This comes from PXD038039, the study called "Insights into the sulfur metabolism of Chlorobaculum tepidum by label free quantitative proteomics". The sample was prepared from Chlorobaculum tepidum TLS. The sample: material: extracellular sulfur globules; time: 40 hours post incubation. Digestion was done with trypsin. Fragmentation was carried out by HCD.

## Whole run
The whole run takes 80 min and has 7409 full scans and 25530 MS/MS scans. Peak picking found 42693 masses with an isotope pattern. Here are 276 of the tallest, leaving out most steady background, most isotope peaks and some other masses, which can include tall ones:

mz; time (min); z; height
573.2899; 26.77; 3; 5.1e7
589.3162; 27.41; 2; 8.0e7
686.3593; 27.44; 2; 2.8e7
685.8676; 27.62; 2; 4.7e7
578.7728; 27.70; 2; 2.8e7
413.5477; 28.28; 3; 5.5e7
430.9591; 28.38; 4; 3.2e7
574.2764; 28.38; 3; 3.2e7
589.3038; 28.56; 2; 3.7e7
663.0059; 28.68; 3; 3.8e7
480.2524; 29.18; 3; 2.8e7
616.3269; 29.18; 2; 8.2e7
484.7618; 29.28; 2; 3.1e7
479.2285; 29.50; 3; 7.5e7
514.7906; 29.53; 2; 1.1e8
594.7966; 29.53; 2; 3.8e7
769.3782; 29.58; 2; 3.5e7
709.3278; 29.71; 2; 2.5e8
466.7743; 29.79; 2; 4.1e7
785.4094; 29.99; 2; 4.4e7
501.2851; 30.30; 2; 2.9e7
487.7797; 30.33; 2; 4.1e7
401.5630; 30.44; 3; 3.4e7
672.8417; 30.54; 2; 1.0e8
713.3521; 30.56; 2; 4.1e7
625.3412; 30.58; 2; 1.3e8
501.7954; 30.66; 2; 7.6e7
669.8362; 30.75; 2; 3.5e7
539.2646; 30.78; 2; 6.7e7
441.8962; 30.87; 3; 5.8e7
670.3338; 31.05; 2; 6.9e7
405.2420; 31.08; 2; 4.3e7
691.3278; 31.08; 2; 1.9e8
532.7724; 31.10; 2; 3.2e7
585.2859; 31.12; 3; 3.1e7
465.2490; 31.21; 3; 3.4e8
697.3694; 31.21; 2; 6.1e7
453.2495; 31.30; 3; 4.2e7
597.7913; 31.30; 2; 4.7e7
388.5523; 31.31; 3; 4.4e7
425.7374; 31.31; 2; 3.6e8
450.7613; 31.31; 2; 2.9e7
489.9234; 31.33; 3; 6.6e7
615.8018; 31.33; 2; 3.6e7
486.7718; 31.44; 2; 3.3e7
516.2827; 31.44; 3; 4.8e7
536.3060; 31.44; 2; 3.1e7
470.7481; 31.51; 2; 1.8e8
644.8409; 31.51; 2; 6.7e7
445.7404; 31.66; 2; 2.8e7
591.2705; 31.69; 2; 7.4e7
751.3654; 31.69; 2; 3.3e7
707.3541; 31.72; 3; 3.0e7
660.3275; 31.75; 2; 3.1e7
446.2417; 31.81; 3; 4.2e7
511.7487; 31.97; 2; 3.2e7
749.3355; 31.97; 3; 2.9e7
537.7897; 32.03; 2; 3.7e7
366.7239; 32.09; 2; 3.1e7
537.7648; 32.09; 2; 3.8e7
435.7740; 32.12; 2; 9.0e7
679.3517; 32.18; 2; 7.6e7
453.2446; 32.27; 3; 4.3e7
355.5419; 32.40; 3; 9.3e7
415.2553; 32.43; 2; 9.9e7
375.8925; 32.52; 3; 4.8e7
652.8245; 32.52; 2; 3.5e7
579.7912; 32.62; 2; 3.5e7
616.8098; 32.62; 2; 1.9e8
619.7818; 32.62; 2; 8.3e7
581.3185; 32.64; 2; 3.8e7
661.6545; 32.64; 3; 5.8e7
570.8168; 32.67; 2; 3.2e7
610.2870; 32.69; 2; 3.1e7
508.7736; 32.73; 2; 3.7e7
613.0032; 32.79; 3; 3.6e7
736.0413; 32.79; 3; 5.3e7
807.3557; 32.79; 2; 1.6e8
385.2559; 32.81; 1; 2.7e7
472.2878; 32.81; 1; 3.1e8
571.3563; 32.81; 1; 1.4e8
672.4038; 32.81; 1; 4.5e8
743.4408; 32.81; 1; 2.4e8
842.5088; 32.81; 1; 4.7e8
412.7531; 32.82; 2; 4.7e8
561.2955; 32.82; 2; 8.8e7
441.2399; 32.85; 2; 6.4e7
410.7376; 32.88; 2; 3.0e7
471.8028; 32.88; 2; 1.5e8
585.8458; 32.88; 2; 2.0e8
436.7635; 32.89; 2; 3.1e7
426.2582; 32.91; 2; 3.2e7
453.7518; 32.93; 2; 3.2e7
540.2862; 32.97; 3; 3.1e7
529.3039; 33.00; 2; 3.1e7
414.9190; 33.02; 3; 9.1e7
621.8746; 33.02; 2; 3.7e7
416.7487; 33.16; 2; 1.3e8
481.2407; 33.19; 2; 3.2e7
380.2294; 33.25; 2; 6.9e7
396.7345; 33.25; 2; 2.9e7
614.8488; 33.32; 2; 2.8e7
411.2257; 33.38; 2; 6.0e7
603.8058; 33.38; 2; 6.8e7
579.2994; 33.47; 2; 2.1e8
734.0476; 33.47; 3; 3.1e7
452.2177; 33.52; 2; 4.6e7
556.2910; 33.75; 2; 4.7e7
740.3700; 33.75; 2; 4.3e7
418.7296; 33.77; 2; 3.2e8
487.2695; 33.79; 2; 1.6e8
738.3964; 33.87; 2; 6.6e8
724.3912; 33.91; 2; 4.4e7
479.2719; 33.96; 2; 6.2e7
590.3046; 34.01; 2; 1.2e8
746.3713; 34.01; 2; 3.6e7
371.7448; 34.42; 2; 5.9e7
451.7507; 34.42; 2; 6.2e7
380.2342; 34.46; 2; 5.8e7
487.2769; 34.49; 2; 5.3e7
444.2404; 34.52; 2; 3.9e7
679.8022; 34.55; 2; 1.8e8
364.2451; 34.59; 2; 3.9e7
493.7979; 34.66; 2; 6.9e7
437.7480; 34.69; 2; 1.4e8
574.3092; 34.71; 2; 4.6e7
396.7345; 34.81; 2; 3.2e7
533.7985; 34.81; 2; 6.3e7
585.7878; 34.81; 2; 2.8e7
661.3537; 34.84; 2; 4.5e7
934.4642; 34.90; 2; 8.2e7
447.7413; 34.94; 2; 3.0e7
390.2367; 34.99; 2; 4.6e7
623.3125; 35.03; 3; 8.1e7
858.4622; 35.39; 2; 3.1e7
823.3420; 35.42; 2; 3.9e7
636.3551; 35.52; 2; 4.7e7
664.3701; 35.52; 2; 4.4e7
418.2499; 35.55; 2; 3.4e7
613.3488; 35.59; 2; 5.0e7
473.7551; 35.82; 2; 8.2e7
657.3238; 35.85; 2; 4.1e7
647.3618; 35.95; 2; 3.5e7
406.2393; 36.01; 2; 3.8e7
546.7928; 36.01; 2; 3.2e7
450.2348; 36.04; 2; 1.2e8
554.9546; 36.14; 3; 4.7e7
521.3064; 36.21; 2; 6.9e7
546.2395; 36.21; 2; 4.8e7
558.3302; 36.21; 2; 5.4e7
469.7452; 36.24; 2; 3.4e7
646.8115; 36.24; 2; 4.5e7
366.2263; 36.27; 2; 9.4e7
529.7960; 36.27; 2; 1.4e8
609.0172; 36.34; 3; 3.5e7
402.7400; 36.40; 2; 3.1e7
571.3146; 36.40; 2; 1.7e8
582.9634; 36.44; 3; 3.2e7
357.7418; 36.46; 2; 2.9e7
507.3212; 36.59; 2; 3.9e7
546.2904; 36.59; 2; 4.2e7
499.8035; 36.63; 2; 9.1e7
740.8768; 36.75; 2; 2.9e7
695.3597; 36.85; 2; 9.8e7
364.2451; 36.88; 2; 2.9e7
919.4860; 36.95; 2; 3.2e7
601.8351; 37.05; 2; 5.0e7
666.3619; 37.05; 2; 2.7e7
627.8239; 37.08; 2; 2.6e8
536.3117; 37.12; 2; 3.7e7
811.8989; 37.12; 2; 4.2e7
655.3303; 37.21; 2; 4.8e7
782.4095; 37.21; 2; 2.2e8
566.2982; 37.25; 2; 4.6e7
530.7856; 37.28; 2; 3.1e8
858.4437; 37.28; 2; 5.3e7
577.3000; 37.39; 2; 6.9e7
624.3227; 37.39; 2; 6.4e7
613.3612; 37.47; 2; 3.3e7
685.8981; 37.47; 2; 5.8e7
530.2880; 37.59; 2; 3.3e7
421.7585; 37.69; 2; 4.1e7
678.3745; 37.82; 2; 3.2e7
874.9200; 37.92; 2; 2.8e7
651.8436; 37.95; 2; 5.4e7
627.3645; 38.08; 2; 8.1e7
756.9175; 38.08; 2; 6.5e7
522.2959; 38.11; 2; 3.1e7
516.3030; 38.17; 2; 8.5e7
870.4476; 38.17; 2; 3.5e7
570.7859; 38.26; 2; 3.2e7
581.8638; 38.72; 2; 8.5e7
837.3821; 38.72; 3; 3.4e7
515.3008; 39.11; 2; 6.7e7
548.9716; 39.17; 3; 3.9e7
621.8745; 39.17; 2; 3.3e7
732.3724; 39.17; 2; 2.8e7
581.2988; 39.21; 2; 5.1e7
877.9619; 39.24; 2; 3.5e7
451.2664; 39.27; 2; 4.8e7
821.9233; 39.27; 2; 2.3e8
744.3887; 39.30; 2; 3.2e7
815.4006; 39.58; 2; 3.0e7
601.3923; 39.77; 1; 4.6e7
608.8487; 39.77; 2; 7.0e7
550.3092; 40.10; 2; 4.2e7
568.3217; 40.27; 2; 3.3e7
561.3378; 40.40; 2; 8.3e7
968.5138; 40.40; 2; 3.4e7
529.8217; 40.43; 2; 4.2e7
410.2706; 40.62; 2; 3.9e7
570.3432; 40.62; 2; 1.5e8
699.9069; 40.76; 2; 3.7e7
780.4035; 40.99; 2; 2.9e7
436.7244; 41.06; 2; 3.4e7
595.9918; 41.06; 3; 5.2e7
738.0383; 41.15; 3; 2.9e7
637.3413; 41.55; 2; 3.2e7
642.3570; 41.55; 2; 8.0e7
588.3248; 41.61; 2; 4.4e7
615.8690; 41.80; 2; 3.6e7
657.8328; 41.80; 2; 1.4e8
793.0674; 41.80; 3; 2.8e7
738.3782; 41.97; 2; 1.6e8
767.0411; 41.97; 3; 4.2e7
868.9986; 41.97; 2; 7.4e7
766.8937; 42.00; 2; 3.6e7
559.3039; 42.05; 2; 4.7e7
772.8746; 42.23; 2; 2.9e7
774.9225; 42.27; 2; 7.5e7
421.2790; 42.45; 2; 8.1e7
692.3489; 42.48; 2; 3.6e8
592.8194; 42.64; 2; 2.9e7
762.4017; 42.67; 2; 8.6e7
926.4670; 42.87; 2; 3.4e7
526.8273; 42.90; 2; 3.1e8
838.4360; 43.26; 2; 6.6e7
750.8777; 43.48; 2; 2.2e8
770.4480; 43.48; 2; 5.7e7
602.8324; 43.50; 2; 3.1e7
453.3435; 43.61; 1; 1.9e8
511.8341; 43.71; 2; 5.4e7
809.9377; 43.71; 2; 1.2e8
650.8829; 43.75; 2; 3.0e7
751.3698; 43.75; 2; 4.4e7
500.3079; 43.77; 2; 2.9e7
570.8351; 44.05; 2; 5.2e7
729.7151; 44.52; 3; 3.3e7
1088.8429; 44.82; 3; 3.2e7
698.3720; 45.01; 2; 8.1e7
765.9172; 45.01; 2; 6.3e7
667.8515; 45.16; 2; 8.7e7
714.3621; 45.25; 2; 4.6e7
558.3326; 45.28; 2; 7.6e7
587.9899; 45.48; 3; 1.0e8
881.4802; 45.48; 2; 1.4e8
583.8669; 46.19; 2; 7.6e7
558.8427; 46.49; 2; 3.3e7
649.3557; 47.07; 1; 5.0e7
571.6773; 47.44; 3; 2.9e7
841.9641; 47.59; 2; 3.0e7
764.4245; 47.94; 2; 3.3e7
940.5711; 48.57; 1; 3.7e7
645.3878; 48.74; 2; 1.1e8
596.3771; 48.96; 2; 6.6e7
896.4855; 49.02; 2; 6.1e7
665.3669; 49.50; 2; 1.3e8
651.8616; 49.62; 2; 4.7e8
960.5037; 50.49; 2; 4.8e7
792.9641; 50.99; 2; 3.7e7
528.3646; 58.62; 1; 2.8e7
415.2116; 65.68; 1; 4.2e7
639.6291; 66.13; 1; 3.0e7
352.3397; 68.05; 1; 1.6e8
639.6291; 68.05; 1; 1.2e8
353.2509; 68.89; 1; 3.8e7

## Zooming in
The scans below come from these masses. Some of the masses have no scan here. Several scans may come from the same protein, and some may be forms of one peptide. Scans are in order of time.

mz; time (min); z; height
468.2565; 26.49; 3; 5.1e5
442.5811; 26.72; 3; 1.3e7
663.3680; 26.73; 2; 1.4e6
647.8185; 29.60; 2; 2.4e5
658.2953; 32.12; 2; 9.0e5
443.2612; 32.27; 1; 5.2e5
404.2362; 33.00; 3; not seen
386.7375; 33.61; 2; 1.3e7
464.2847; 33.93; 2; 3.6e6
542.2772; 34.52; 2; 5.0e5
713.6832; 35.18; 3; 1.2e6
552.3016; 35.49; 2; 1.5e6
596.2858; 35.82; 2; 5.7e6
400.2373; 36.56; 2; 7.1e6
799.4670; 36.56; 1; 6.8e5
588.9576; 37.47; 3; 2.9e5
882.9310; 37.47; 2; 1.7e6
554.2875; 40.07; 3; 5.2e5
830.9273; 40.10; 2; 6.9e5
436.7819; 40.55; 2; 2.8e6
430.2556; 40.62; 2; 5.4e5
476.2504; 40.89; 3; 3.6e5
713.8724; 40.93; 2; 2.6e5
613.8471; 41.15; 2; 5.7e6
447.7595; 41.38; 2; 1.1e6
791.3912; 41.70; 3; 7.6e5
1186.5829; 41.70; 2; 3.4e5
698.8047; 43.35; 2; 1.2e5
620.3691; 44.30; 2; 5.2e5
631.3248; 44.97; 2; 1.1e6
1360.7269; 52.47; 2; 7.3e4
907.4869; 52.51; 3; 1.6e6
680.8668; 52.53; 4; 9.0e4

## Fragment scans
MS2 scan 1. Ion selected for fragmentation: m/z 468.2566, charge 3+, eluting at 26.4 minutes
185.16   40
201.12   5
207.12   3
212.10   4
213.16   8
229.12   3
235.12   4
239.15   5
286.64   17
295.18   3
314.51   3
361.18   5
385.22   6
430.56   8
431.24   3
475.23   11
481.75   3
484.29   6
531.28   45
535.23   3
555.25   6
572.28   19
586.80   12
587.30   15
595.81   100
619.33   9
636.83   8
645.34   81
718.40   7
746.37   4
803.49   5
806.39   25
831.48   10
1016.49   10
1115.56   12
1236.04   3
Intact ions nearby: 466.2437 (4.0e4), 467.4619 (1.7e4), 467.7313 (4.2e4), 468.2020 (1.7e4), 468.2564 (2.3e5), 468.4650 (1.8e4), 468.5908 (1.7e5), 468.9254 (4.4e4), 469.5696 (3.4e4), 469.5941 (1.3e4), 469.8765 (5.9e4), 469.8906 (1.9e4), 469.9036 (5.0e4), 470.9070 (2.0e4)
Marked peaks: 595.81 y10^2, 645.34 y11^2, 531.28 y9^2, 185.16 a2, 806.39 y7, 572.28 y5, 286.64 y5^2, 587.30 y10-NH3^2, 586.80 y10-H2O^2, 475.23 y4, 831.48 b7, 213.16 b2, 430.56 y11^3, 636.83 y11-NH3^2, 484.29 internal VEVR, 385.22 internal EVR, 555.25 y5-NH3, 201.12 internal VE-CO, 361.18 y3, 803.49 a7, 235.12 internal PH, 212.10 internal PN, 481.75 y8^2, 229.12 internal VE, 207.12 internal PH-CO
Matches:
1) IVEVRPHPNADR (prob. 0.99)

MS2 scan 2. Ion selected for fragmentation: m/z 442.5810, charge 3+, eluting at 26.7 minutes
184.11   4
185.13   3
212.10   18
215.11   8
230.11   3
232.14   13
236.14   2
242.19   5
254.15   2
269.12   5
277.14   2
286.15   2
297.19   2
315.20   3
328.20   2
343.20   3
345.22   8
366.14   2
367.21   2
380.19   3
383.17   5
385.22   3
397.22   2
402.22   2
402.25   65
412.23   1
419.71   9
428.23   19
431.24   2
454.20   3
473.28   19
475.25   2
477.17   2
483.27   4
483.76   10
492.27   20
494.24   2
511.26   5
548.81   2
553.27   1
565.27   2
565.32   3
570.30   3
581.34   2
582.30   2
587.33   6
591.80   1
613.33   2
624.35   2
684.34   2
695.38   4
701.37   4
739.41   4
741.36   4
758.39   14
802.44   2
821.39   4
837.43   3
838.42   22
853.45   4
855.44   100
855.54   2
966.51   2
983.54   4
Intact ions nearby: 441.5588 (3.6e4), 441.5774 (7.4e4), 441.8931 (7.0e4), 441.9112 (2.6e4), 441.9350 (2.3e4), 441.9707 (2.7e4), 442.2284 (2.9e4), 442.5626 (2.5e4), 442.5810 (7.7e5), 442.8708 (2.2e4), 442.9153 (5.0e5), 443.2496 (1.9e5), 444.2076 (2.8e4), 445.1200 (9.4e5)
Marked peaks: 855.44 y9, 402.25 y4, 838.42 y9-NH3, 492.27 y10^2, 428.23 y9^2, 473.28 y5, 212.10 b3-H2O, 758.39 y8, 232.14 y2, 483.76 y10-NH3^2, 419.71 y9-NH3^2, 345.22 y3, 215.11 y2-NH3, 587.33 y6, 383.17 internal PGNN, 269.12 internal PGN, 242.19 internal IK, 741.36 y8-NH3, 983.54 y10, 739.41 b8, 701.37 y7, 853.45 b9, 454.20 internal PGNNA, 230.11 b3, 570.30 y6-NH3, 385.22 y4-NH3, 185.13 internal AI, 315.20 a4, 343.20 b4, 397.22 internal KPGN, 328.20 y3-NH3, 684.34 y7-NH3, 548.81 y11^2, 966.51 y10-NH3
Matches:
1) GTAIKPGNNAGLGR (prob. 0.99)

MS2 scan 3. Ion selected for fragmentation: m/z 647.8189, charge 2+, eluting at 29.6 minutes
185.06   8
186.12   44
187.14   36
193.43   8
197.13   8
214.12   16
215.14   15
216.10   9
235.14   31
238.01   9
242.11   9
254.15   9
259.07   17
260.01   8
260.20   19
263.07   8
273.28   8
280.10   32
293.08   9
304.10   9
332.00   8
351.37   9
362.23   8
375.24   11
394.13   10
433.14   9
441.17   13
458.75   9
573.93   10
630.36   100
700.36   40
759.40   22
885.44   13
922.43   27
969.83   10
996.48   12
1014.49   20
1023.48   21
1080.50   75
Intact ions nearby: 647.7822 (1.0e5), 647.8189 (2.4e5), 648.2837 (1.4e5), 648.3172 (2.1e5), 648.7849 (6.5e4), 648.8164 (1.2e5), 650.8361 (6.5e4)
Marked peaks: 630.36 y6, 1080.50 y10, 187.14 a2, 922.43 y8, 759.40 y7, 1023.48 y9, 215.14 b2, 375.24 y3, 394.13 internal TM(+31.99)E, 254.15 b3-H2O, 293.08 internal M(+31.99)E, 197.13 b2-H2O
Matches:
1) LTGTM(+31.99)EPASLSR (prob. 0.90)

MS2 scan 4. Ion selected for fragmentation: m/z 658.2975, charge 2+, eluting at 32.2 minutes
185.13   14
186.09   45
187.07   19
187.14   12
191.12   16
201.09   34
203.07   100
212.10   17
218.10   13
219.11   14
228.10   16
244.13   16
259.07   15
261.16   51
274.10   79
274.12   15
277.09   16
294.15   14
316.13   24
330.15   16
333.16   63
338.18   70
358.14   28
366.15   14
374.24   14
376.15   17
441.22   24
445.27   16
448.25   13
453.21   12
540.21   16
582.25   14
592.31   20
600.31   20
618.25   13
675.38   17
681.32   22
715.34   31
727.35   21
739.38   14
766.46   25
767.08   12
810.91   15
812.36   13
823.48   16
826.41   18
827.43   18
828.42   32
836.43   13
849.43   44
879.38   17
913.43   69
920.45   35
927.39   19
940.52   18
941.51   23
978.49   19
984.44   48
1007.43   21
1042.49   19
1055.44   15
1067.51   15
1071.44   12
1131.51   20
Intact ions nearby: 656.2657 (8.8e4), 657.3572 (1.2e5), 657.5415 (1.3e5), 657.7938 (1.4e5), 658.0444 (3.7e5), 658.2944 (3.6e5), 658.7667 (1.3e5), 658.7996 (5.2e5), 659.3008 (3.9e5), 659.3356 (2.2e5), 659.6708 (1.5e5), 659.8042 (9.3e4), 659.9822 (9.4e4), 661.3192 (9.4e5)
Marked peaks: 203.07 b2, 274.10 b3, 261.16 y2, 592.31 y5, 1042.49 y9, 978.49 y9-CH4SO, 826.41 y7, 675.38 y6-CH4SO, 445.27 y4, 244.13 y2-NH3, 1055.44 b10, 739.38 y6, 374.24 y3, 366.15 internal FM(+15.99)A
Matches:
1) SDAESSFM(+15.99)ALNK (prob. 0.99)
Likely interfering peptide: NAFAGESQAFM(+15.99)K (2+), giving 186.09 b2, 294.15 y2, 333.16 b3, 441.22 y3, 727.35 y6, 984.44 y9, 1131.51 y10

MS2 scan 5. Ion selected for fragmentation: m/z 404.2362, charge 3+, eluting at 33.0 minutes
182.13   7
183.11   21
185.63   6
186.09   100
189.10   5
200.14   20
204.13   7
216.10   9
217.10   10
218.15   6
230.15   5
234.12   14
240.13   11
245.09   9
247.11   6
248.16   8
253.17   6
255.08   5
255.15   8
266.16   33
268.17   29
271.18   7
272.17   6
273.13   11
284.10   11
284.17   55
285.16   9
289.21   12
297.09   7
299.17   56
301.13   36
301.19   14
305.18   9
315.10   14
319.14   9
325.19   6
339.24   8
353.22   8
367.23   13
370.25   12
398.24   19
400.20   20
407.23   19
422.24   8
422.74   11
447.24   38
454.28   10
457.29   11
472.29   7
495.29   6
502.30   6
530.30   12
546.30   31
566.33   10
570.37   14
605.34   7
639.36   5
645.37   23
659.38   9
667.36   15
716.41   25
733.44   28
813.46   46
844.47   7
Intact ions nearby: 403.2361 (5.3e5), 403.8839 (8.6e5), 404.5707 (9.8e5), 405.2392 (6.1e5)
Marked peaks: 299.17 b3, 284.17 y2, 813.46 y7, 447.24 y3, 266.16 y2-H2O, 546.30 y4, 268.17 internal VPA, 716.41 y6, 645.37 y5, 400.20 internal VYH, 398.24 b4, 407.23 y7^2, 667.36 internal PAVVYH, 367.23 internal VPAV, 370.25 a4, 530.30 internal PAVVY, 566.33 b6, 285.16 internal GQV, 271.18 a3, 495.29 b5, 325.19 internal QVP
Matches:
1) LGQVPAVVYHK (prob. 0.99)

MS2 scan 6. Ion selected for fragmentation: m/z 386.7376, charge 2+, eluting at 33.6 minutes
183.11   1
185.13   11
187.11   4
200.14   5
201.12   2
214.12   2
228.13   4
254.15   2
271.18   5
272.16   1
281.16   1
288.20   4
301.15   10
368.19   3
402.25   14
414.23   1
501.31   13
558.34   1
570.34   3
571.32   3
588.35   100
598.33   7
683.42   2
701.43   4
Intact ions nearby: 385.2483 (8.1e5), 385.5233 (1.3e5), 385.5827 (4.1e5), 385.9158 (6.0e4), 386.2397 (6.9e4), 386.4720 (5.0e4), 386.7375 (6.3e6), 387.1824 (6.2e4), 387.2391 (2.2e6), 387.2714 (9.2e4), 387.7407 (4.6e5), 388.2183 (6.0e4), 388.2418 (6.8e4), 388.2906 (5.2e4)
Marked peaks: 588.35 y5, 402.25 y3, 501.31 y4, 185.13 b2, 301.15 internal SVN, 271.18 y2-NH3, 200.14 internal NL-CO, 187.11 internal SV, 228.13 internal NL, 701.43 y6, 288.20 y2, 571.32 y5-NH3, 570.34 y5-H2O, 254.15 b3-H2O, 683.42 y6-H2O, 201.12 internal LS, 214.12 internal VN, 272.16 b3, 414.23 internal LSVN, 183.11 internal LS-H2O
Matches:
1) ALSVNLR (prob. 0.99)

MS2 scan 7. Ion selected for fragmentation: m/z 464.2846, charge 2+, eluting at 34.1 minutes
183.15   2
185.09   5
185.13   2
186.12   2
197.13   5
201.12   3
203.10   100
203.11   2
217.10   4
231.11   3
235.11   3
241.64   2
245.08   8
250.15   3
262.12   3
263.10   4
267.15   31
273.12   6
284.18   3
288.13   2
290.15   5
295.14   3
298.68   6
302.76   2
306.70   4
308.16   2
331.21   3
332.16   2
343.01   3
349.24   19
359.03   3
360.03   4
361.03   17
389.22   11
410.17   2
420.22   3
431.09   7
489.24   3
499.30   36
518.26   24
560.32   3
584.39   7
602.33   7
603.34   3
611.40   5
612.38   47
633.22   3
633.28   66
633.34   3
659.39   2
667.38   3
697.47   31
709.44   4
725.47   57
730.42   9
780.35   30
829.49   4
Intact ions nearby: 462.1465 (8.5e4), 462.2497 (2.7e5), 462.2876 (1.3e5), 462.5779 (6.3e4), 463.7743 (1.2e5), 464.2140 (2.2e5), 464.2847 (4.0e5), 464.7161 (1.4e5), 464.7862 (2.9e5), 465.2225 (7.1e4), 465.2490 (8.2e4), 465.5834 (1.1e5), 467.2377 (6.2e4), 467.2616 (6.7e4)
Marked peaks: 203.10 y2, 725.47 b6, 612.38 b5, 499.30 b4, 697.47 a6, 584.39 a5, 185.09 y2-H2O, 306.70 b5^2, 250.15 b4^2, 241.64 b4-NH3^2
Matches:
1) KRVDIIPS (prob. 0.75)

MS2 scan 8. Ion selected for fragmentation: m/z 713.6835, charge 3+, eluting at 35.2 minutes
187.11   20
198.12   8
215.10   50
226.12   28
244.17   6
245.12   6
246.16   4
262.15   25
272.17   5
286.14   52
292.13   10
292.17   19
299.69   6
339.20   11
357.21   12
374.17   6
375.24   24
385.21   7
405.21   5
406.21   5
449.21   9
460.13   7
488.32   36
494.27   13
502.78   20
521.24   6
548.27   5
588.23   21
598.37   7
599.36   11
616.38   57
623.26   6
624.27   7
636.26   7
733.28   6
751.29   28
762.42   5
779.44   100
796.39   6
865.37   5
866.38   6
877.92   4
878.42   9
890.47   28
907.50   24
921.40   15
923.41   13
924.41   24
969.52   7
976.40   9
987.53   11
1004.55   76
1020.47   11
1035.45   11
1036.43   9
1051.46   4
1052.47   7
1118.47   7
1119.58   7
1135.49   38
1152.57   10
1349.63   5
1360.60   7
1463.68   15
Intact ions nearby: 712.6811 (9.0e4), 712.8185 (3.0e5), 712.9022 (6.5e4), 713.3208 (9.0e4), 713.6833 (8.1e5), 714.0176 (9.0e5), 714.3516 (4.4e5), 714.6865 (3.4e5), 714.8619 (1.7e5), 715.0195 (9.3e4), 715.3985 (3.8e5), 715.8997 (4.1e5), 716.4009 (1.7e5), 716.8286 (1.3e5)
Marked peaks: 779.44 y6, 1004.55 y8, 616.38 y5, 286.14 b3, 215.10 b2, 1135.49 b10, 488.32 y4, 890.47 y7-NH3, 226.12 internal PQ, 262.15 y2, 375.24 y3, 907.50 y7, 187.11 a2, 502.78 y8^2, 292.17 internal YK, 1463.68 y12, 494.27 y8-NH3^2, 357.21 a4, 987.53 y8-NH3, 1020.47 b9, 599.36 y5-NH3, 292.13 internal QY, 449.21 internal DAVY, 198.12 internal PQ-CO, 385.21 b4, 598.37 y5-H2O, 1118.47 b10-NH3, 1119.58 y9, 460.13 internal NDDD, 1360.60 b12, 796.39 y13^2, 245.12 y2-NH3, 521.24 internal YKND, 299.69 y5-H2O^2, 548.27 b5, 1349.63 y11, 405.21 internal YQL, 406.21 internal YKN, 762.42 y6-NH3, 877.92 y14^2
Matches:
1) VDAVYKNDDDPQYQLISR (prob. 0.99)

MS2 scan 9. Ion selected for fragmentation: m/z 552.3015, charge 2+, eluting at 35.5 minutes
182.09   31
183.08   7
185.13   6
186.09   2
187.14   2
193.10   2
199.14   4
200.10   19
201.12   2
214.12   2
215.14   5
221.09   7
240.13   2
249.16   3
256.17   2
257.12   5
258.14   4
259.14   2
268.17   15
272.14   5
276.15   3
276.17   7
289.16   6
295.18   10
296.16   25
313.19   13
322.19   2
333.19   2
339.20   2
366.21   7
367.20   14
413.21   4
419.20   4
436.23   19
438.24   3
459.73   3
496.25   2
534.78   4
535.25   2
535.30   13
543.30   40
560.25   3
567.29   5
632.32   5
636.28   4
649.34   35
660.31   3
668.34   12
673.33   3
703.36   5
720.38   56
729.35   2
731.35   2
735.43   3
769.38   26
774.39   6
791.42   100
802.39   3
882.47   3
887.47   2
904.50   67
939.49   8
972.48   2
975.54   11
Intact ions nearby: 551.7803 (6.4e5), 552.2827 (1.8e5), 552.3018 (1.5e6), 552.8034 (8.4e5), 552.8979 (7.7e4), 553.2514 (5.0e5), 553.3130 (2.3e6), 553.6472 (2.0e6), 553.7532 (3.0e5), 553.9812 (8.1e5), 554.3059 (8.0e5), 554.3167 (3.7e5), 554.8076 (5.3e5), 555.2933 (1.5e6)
Marked peaks: 791.42 y7, 904.50 y8, 720.38 y6, 543.30 precursor-H2O^2, 649.34 y5, 182.09 b2-H2O, 296.16 b3-NH3, 200.10 b2, 436.23 y3, 367.20 b4-NH3, 313.19 b3, 535.30 y4, 975.54 y9, 295.18 b3-H2O, 366.21 b4-H2O, 183.08 b2-NH3, 289.16 y2, 185.13 internal AI, 774.39 y7-NH3, 632.32 y5-NH3, 257.12 internal AAN, 703.36 y6-NH3, 272.14 y2-NH3, 419.20 y3-NH3, 438.24 b5-NH3, 186.09 internal AN, 256.17 internal AIA, 214.12 internal NV, 887.47 y8-NH3
Matches:
1) QAIAANVFNR (prob. 0.99)

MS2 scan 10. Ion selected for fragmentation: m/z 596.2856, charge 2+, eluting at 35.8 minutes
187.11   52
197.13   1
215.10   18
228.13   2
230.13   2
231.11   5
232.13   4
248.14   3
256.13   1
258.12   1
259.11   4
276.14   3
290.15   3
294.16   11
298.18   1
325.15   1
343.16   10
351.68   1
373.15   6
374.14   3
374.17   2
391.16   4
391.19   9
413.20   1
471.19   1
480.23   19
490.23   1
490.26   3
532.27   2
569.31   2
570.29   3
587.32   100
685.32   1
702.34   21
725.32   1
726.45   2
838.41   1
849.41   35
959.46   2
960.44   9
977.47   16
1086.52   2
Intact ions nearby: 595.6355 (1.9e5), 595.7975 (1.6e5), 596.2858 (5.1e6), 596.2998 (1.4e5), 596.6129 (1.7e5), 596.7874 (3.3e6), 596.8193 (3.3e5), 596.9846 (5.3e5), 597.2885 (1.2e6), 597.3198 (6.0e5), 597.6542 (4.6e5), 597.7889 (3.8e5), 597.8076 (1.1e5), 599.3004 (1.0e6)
Marked peaks: 587.32 y5, 187.11 a2, 849.41 y7, 702.34 y6, 480.23 y8-H2O^2, 215.10 b2, 977.47 y8, 294.16 y5^2, 343.16 b3, 960.44 y8-NH3, 391.19 y3, 391.16 internal QFD, 490.26 y4, 248.14 internal QF-CO, 570.29 y5-NH3, 276.14 internal QF, 290.15 y2, 959.46 y8-H2O, 228.13 internal VQ, 569.31 y5-H2O, 374.17 y3-NH3, 325.15 b3-H2O, 490.23 b4, 197.13 internal PV, 351.68 y6^2, 685.32 y6-NH3, 298.18 internal PVT, 413.20 internal DPVT
Matches:
1) DVQFDPVTDR (prob. 0.99)

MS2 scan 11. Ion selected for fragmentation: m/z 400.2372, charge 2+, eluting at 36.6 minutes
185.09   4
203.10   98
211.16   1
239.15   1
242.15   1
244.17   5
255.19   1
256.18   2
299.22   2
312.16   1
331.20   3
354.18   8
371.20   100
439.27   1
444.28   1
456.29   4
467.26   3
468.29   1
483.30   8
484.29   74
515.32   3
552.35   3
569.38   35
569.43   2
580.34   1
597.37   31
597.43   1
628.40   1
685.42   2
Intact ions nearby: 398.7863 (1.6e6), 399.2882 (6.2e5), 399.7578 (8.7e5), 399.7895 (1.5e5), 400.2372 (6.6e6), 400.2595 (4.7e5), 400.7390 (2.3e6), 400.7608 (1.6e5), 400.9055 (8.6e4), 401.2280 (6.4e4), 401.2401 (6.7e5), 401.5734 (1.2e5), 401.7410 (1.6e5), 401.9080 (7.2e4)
Marked peaks: 371.20 b3, 203.10 y2, 484.29 b4, 569.38 a5, 597.37 b5, 354.18 b3-NH3, 456.29 a4, 185.09 y2-H2O, 467.26 b4-NH3, 256.18 b2, 580.34 b5-NH3, 239.15 b2-NH3
Matches:
1) RVDIIPS (prob. 0.98)
Likely interfering peptide: LGIALSPK (2+), giving 244.17 y2, 331.20 y3, 444.28 y4, 515.32 y5, 628.40 y6, 685.42 y7

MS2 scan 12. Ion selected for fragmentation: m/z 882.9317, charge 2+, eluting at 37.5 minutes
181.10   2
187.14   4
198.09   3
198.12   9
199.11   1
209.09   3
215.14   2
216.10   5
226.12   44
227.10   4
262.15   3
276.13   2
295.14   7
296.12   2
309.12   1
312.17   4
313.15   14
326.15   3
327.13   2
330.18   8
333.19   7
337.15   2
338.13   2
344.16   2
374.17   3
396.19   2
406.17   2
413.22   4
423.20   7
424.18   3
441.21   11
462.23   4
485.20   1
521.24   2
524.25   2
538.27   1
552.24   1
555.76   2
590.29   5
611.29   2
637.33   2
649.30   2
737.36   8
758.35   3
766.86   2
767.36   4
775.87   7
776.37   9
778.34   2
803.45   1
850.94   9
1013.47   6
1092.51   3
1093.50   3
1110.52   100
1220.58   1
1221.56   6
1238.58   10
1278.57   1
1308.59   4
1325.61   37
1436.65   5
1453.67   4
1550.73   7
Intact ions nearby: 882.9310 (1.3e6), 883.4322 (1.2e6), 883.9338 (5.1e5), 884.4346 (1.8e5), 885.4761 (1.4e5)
Marked peaks: 1110.52 y9, 226.12 internal PQ, 1325.61 y11, 313.15 internal PQS, 441.21 internal PQSQ, 1238.58 y10, 776.37 y13^2 iso1, 198.12 internal PQ-CO, 737.36 y6, 775.87 y13^2, 1550.73 y13, 333.19 y3, 295.14 internal PQS-H2O, 1013.47 y8, 1221.56 y10-NH3, 590.29 y5, 1436.65 y12-NH3, 216.10 internal QS, 227.10 internal PE, 1308.59 y11-NH3, 1453.67 y12, 767.36 y13-NH3^2, 462.23 y4, 187.14 a2, 374.17 internal PEF, 424.18 internal EFF, 1093.50 y9-NH3, 326.15 internal QSQ-H2O, 198.09 internal QS-H2O, 1092.51 y9-H2O, 262.15 y2, 209.09 internal PE-H2O, 555.76 y9^2, 344.16 internal QSQ, 215.14 b2, 521.24 internal PEFF, 637.33 b6-H2O, 778.34 internal PEFFQE, 181.10 internal TP-H2O, 276.13 internal FQ, 649.30 internal PEFFQ, 766.86 y13-H2O^2, 538.27 internal PQSQP, 552.24 internal EFFQ, 199.11 internal TP, 1220.58 y10-H2O
Matches:
1) LTPQSQPEFFQEASR (prob. 0.99)

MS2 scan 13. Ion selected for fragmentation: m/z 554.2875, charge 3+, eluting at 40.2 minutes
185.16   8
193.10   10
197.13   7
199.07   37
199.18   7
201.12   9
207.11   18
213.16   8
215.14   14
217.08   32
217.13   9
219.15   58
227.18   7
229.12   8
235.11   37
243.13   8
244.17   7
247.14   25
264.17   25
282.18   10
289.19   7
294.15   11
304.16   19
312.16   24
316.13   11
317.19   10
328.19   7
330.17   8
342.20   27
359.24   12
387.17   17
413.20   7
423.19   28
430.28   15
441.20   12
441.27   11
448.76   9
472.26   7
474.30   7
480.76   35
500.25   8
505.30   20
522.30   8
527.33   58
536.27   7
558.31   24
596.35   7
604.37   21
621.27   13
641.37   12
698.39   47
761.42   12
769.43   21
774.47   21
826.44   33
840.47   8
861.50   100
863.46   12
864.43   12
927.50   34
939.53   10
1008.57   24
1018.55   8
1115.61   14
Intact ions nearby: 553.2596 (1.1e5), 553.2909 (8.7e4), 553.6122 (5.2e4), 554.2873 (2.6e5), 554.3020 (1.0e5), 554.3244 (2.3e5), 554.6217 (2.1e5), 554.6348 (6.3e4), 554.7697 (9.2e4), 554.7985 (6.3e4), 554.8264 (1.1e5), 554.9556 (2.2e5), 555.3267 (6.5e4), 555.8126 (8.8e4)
Marked peaks: 527.33 y5, 698.39 y7, 235.11 b2, 927.50 y10, 264.17 y5^2, 769.43 y8, 304.16 a3, 207.11 a2, 387.17 internal PAM(+15.99)A, 430.28 y4, 621.27 b6, 359.24 y3, 641.37 y6, 316.13 internal PAM(+15.99), 282.18 internal PAL, 840.47 y9, 500.25 internal PAM(+15.99)AI
Matches:
1) FSPAM(+15.99)AISAAGNPALAR (prob. 0.99)

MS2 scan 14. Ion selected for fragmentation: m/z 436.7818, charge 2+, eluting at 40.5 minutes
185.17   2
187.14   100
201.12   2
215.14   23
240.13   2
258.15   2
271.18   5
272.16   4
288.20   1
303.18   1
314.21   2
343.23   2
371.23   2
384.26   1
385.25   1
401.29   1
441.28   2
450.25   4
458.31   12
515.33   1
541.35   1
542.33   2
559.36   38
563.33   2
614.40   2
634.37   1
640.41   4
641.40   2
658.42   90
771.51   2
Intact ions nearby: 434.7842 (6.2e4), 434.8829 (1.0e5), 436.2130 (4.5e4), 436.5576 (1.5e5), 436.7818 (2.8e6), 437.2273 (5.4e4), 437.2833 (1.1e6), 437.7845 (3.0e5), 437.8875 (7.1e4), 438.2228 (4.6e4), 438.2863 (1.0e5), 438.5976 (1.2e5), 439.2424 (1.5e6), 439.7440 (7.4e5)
Marked peaks: 187.14 a2, 658.42 y6, 559.36 y5, 215.14 b2, 458.31 y4, 271.18 y2-NH3, 272.16 internal TGL, 640.41 y6-H2O, 201.12 internal VT, 240.13 internal VTG-H2O, 641.40 y6-NH3, 371.23 internal IVTG, 441.28 y4-NH3, 542.33 y5-NH3, 258.15 internal VTG, 771.51 y7, 314.21 b3, 401.29 y3, 288.20 y2, 384.26 y3-NH3, 541.35 y5-H2O, 385.25 internal TGLL
Matches:
1) TIVTGLLR (prob. 0.99)

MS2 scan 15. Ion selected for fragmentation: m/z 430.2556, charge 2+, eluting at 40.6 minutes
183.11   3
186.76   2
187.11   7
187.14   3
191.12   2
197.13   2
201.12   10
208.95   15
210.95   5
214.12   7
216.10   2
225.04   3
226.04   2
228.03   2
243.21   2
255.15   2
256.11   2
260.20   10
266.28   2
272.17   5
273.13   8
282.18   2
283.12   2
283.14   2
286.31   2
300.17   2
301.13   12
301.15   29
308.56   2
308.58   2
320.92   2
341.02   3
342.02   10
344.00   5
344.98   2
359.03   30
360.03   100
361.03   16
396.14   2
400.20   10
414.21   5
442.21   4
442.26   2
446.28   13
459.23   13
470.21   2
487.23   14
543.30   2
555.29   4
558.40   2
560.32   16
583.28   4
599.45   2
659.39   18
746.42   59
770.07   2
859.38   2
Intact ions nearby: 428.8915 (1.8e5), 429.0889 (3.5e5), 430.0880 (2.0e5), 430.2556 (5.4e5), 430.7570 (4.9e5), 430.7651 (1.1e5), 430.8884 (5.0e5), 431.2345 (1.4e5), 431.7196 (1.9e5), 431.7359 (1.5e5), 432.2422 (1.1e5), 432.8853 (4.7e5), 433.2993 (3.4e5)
Marked peaks: 746.42 y6, 301.15 internal SVN, 659.39 y5, 560.32 y4, 487.23 internal SVNW, 446.28 y3, 260.20 y2, 400.20 internal VNW, 201.12 b2, 414.21 internal NWL, 583.28 b5-NH3, 183.11 b2-H2O, 282.18 b3-H2O, 283.14 internal SVN-H2O, 543.30 y4-NH3
Matches:
1) ISVNWLK (prob. 0.99)

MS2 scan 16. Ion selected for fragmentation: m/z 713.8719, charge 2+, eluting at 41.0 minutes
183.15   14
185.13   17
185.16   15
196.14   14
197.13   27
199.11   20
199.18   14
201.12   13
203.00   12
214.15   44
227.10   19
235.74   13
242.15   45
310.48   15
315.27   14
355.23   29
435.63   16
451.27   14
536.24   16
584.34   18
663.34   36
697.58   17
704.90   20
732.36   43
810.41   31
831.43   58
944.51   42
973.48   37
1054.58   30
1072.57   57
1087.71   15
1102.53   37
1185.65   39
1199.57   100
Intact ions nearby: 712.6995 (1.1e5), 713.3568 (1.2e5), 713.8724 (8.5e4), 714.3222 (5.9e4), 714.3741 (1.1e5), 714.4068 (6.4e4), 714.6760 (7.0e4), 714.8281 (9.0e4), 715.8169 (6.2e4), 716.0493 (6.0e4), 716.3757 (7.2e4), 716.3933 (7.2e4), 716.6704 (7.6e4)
Marked peaks: 1199.57 y9, 973.48 y7, 1102.53 y8, 663.34 y5, 810.41 y6, 451.27 y3
Matches:
1) KVPEYFPDYLR (prob. 0.99)

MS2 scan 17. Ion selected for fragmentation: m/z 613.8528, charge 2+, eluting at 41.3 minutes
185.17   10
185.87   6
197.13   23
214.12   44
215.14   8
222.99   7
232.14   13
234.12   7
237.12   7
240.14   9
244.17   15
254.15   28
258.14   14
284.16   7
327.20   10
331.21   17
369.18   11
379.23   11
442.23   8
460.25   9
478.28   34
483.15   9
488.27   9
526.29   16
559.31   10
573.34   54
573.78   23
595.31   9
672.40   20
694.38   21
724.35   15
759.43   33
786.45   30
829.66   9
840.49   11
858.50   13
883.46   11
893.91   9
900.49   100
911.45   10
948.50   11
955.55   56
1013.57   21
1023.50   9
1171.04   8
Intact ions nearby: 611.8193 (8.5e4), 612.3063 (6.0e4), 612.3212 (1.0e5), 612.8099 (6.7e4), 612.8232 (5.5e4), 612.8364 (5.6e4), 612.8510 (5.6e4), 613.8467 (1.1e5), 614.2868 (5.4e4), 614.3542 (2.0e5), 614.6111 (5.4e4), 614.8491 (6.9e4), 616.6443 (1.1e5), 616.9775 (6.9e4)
Marked peaks: 955.55 y9, 478.28 y9^2, 759.43 y7, 254.15 b3-H2O, 526.29 internal PVSLE, 244.17 y2, 858.50 y8, 840.49 y8-H2O, 559.31 y5, 284.16 internal PVS
Matches:
1) GTLPVSLESVKP (prob. 0.99)
Likely interfering peptide: GGVINNVLEVGR (2+), giving 214.12 b3, 232.14 y2, 327.20 b4, 331.21 y3, 460.25 y4, 573.34 y5, 672.40 y6, 786.45 y7, 900.49 y8, 1013.57 y9

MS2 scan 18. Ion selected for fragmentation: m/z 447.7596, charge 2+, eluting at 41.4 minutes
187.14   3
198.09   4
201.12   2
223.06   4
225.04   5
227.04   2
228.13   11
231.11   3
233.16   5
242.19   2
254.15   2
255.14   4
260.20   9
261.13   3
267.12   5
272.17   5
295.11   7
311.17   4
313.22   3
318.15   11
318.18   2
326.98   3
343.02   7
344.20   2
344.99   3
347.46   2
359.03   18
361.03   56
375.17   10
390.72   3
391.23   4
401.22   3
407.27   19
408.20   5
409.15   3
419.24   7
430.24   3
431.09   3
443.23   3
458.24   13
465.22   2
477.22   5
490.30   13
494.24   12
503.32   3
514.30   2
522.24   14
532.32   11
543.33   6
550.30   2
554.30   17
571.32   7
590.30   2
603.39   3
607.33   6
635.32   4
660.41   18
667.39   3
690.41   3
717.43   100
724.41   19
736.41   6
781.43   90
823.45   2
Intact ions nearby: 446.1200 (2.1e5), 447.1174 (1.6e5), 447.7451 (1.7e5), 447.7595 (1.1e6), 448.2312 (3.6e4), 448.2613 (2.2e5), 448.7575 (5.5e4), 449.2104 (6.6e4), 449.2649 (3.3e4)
Marked peaks: 717.43 y7-CH4SO, 781.43 y7, 724.41 y6, 407.27 y3, 660.41 y6-CH4SO, 554.30 y4, 490.30 y4-CH4SO, 318.15 internal GIM(+15.99), 228.13 b3, 375.17 internal GGIM(+15.99), 260.20 y2, 571.32 b6-CH4SO, 607.33 a6, 408.20 internal IM(+15.99)F, 635.32 b6, 667.39 y5, 603.39 y5-CH4SO, 465.22 internal GIM(+15.99)F, 242.19 y2-H2O
Matches:
1) IGGIM(+15.99)FLK (prob. 0.99)
Likely interfering peptide: ASGFLFPR (2+), giving 272.17 y2, 419.24 y3, 532.32 y4, 736.41 y6, 823.45 y7

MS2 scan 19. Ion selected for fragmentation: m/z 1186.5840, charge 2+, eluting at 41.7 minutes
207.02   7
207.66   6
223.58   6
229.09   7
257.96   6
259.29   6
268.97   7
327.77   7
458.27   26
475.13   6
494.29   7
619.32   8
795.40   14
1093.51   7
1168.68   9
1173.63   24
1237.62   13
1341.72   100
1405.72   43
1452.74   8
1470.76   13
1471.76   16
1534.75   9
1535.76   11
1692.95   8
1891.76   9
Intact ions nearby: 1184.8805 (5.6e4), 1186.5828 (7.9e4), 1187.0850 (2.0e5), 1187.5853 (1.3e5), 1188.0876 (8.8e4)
Marked peaks: 1341.72 y13-CH4SO, 1405.72 y13, 458.27 y4, 1173.63 y11-CH4SO, 1471.76 y14-CH4SO iso1, 795.40 y7, 1237.62 y11, 1470.76 y14-CH4SO, 1535.76 y14 iso1, 1534.75 y14, 619.32 y11^2
Matches:
1) LYGYNNLEPAPVM(+15.99)VSSYPVSR (prob. 0.90)

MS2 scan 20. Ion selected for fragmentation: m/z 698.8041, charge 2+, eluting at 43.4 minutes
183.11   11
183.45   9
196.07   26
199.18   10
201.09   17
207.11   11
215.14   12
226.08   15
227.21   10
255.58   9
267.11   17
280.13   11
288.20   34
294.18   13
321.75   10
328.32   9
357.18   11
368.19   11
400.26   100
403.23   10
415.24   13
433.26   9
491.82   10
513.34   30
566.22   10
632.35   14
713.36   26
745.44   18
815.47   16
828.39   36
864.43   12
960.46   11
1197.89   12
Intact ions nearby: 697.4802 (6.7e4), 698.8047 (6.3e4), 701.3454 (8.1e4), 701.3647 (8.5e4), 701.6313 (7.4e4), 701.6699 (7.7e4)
Marked peaks: 828.39 y6, 288.20 y2, 713.36 y5, 357.18 y5^2, 403.23 y3
Matches:
1) (-17.03)-QDENVDFYDLR (prob. 0.90)

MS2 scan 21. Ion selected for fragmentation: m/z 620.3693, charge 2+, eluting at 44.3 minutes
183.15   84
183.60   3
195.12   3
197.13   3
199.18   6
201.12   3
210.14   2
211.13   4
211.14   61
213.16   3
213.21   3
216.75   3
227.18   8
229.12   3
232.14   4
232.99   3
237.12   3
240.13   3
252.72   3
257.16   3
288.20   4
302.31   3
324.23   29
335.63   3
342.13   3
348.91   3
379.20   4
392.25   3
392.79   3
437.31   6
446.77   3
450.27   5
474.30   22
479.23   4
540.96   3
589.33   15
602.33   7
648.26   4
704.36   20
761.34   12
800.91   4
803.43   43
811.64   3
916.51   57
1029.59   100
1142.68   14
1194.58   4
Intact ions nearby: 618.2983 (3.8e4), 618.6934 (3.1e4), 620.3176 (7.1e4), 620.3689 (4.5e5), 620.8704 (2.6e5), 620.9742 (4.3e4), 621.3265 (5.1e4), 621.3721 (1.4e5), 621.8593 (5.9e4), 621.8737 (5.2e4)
Marked peaks: 1029.59 y9, 183.15 a2, 211.14 b2, 916.51 y8, 803.43 y7, 324.23 b3, 474.30 y4, 704.36 y6, 589.33 y5, 1142.68 y10, 227.18 internal II, 437.31 b4, 199.18 internal II-CO, 213.16 internal LV, 201.12 internal SI, 257.16 y2-NH3
Matches:
1) PIILVDDSIVR (prob. 0.99)

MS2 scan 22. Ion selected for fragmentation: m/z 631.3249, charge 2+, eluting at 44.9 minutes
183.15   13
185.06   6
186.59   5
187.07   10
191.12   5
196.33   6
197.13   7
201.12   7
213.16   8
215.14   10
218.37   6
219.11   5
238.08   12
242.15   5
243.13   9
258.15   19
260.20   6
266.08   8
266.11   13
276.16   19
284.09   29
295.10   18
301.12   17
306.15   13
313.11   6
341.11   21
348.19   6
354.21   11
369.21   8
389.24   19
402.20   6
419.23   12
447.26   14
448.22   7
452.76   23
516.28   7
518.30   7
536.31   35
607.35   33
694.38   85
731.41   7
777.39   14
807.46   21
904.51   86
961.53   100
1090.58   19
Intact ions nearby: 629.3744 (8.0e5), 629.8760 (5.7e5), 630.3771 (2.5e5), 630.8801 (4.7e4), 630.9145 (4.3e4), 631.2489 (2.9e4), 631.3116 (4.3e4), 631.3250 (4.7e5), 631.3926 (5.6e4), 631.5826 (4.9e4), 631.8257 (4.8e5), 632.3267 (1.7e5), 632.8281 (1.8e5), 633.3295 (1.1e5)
Marked peaks: 961.53 y9, 904.51 y8, 694.38 y6, 536.31 y4, 607.35 y5, 284.09 b3-NH3, 452.76 y8^2, 341.11 b4-NH3, 807.46 y7, 258.15 y2-H2O, 1090.58 y10, 276.16 y2, 389.24 y3, 301.12 b3, 306.15 internal SAF, 419.23 internal LSAF, 215.14 internal LE-CO, 187.07 internal EG, 243.13 internal LE, 369.21 internal PLSA, 516.28 internal PLSAF, 518.30 y4-H2O, 201.12 internal LS, 191.12 internal AF-CO, 219.11 internal AF
Matches:
1) GNEGPLSAFLEK (prob. 0.99)

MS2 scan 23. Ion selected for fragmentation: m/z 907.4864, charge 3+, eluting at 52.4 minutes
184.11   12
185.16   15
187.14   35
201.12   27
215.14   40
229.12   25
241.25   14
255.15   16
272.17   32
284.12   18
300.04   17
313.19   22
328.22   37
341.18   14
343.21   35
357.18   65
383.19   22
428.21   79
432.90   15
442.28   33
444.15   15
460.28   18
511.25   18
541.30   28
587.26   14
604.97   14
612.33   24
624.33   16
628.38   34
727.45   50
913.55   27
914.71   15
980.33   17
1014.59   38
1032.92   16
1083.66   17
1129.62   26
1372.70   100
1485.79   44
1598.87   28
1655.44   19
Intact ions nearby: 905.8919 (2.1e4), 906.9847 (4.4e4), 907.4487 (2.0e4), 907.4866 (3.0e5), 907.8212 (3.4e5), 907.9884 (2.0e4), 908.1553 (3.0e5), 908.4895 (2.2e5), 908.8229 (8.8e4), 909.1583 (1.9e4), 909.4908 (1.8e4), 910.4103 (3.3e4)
Marked peaks: 1372.70 y14, 428.21 b4, 357.18 b3, 727.45 y7, 1485.79 y15, 1014.59 y10, 343.21 y3, 628.38 y6, 442.28 y4, 272.17 y2, 541.30 b5, 1598.87 y16, 201.12 a2, 913.55 y9, 1129.62 y11, 229.12 b2, 612.33 b6, 313.19 internal LQA, 383.19 internal PEGV, 284.12 internal PEG, 511.25 internal PEGVQ, 255.15 y2-NH3, 624.33 internal PEGVQI
Matches:
1) DLQAIAPEGVQILGDADTSVVSVVAPR (prob. 0.99)

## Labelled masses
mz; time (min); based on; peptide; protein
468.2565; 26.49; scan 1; IVEVRPHPNADR; pheT
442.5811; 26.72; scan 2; GTAIKPGNNAGLGR; rpmA
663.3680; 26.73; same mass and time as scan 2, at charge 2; GTAIKPGNNAGLGR; rpmA
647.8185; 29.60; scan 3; LTGTM(+31.99)EPASLSR; nagA
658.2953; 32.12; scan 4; SDAESSFM(+15.99)ALNK; pheT
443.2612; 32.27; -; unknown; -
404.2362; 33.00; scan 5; LGQVPAVVYHK; rplY
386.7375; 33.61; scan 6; ALSVNLR; rplY
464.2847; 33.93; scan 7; KRVDIIPS (uncertain); rpmA, if the peptide is right
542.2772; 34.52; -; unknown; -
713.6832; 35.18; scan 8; VDAVYKNDDDPQYQLISR; nagA
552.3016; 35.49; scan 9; QAIAANVFNR; ROK family protein (Q8KGG0)
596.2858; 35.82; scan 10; DVQFDPVTDR; rplY
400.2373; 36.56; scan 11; RVDIIPS; rpmA
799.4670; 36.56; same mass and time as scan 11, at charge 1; RVDIIPS; rpmA
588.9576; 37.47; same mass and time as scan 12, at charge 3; LTPQSQPEFFQEASR; nagA
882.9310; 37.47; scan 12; LTPQSQPEFFQEASR; nagA
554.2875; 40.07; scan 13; FSPAM(+15.99)AISAAGNPALAR; nagA
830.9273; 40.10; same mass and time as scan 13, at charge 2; FSPAM(+15.99)AISAAGNPALAR; nagA
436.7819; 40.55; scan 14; TIVTGLLR; nagA
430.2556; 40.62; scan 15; ISVNWLK; pheT
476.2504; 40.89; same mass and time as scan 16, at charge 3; KVPEYFPDYLR; pheT
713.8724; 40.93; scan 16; KVPEYFPDYLR; pheT
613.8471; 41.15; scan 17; GTLPVSLESVKP; nagA
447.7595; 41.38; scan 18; IGGIM(+15.99)FLK; nagA
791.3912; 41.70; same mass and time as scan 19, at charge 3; LYGYNNLEPAPVM(+15.99)VSSYPVSR; pheT
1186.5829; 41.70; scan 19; LYGYNNLEPAPVM(+15.99)VSSYPVSR; pheT
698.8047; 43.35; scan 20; (-17.03)-QDENVDFYDLR; pheT
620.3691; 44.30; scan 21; PIILVDDSIVR; purF
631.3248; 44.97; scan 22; GNEGPLSAFLEK; pheT
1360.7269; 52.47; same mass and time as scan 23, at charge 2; DLQAIAPEGVQILGDADTSVVSVVAPR; rplY
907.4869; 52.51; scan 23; DLQAIAPEGVQILGDADTSVVSVVAPR; rplY
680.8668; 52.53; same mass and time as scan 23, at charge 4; DLQAIAPEGVQILGDADTSVVSVVAPR; rplY

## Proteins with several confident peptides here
- Scans 1, 4, 15, 16, 19, 20 and 22: 7 peptides of Phenylalanine--tRNA ligase beta subunit (pheT, Q8KEF9). These scans cover residues 3-9, 51-62, 281-292, 472-503, 587-598 and 617-627 of its 810 residues.
- Scans 2 and 11: 2 peptides of Large ribosomal subunit protein bL27 (rpmA, Q8KCB7). These scans cover residues 42-55 and 78-84 of its 84 residues. Scan 7 may belong here too.
- Scans 3, 8, 12, 13, 14, 17 and 18: 7 peptides of beta-N-acetylhexosaminidase (nagA, Q8KAN2). These scans cover residues 50-67, 74-81, 122-138, 260-279, 447-461 and 553-564 of its 564 residues.
- Scans 5, 6, 10 and 23: 4 peptides of Large ribosomal subunit protein bL25 (rplY, Q8KCQ1). These scans cover residues 5-11, 24-34, 76-85 and 159-185 of its 199 residues.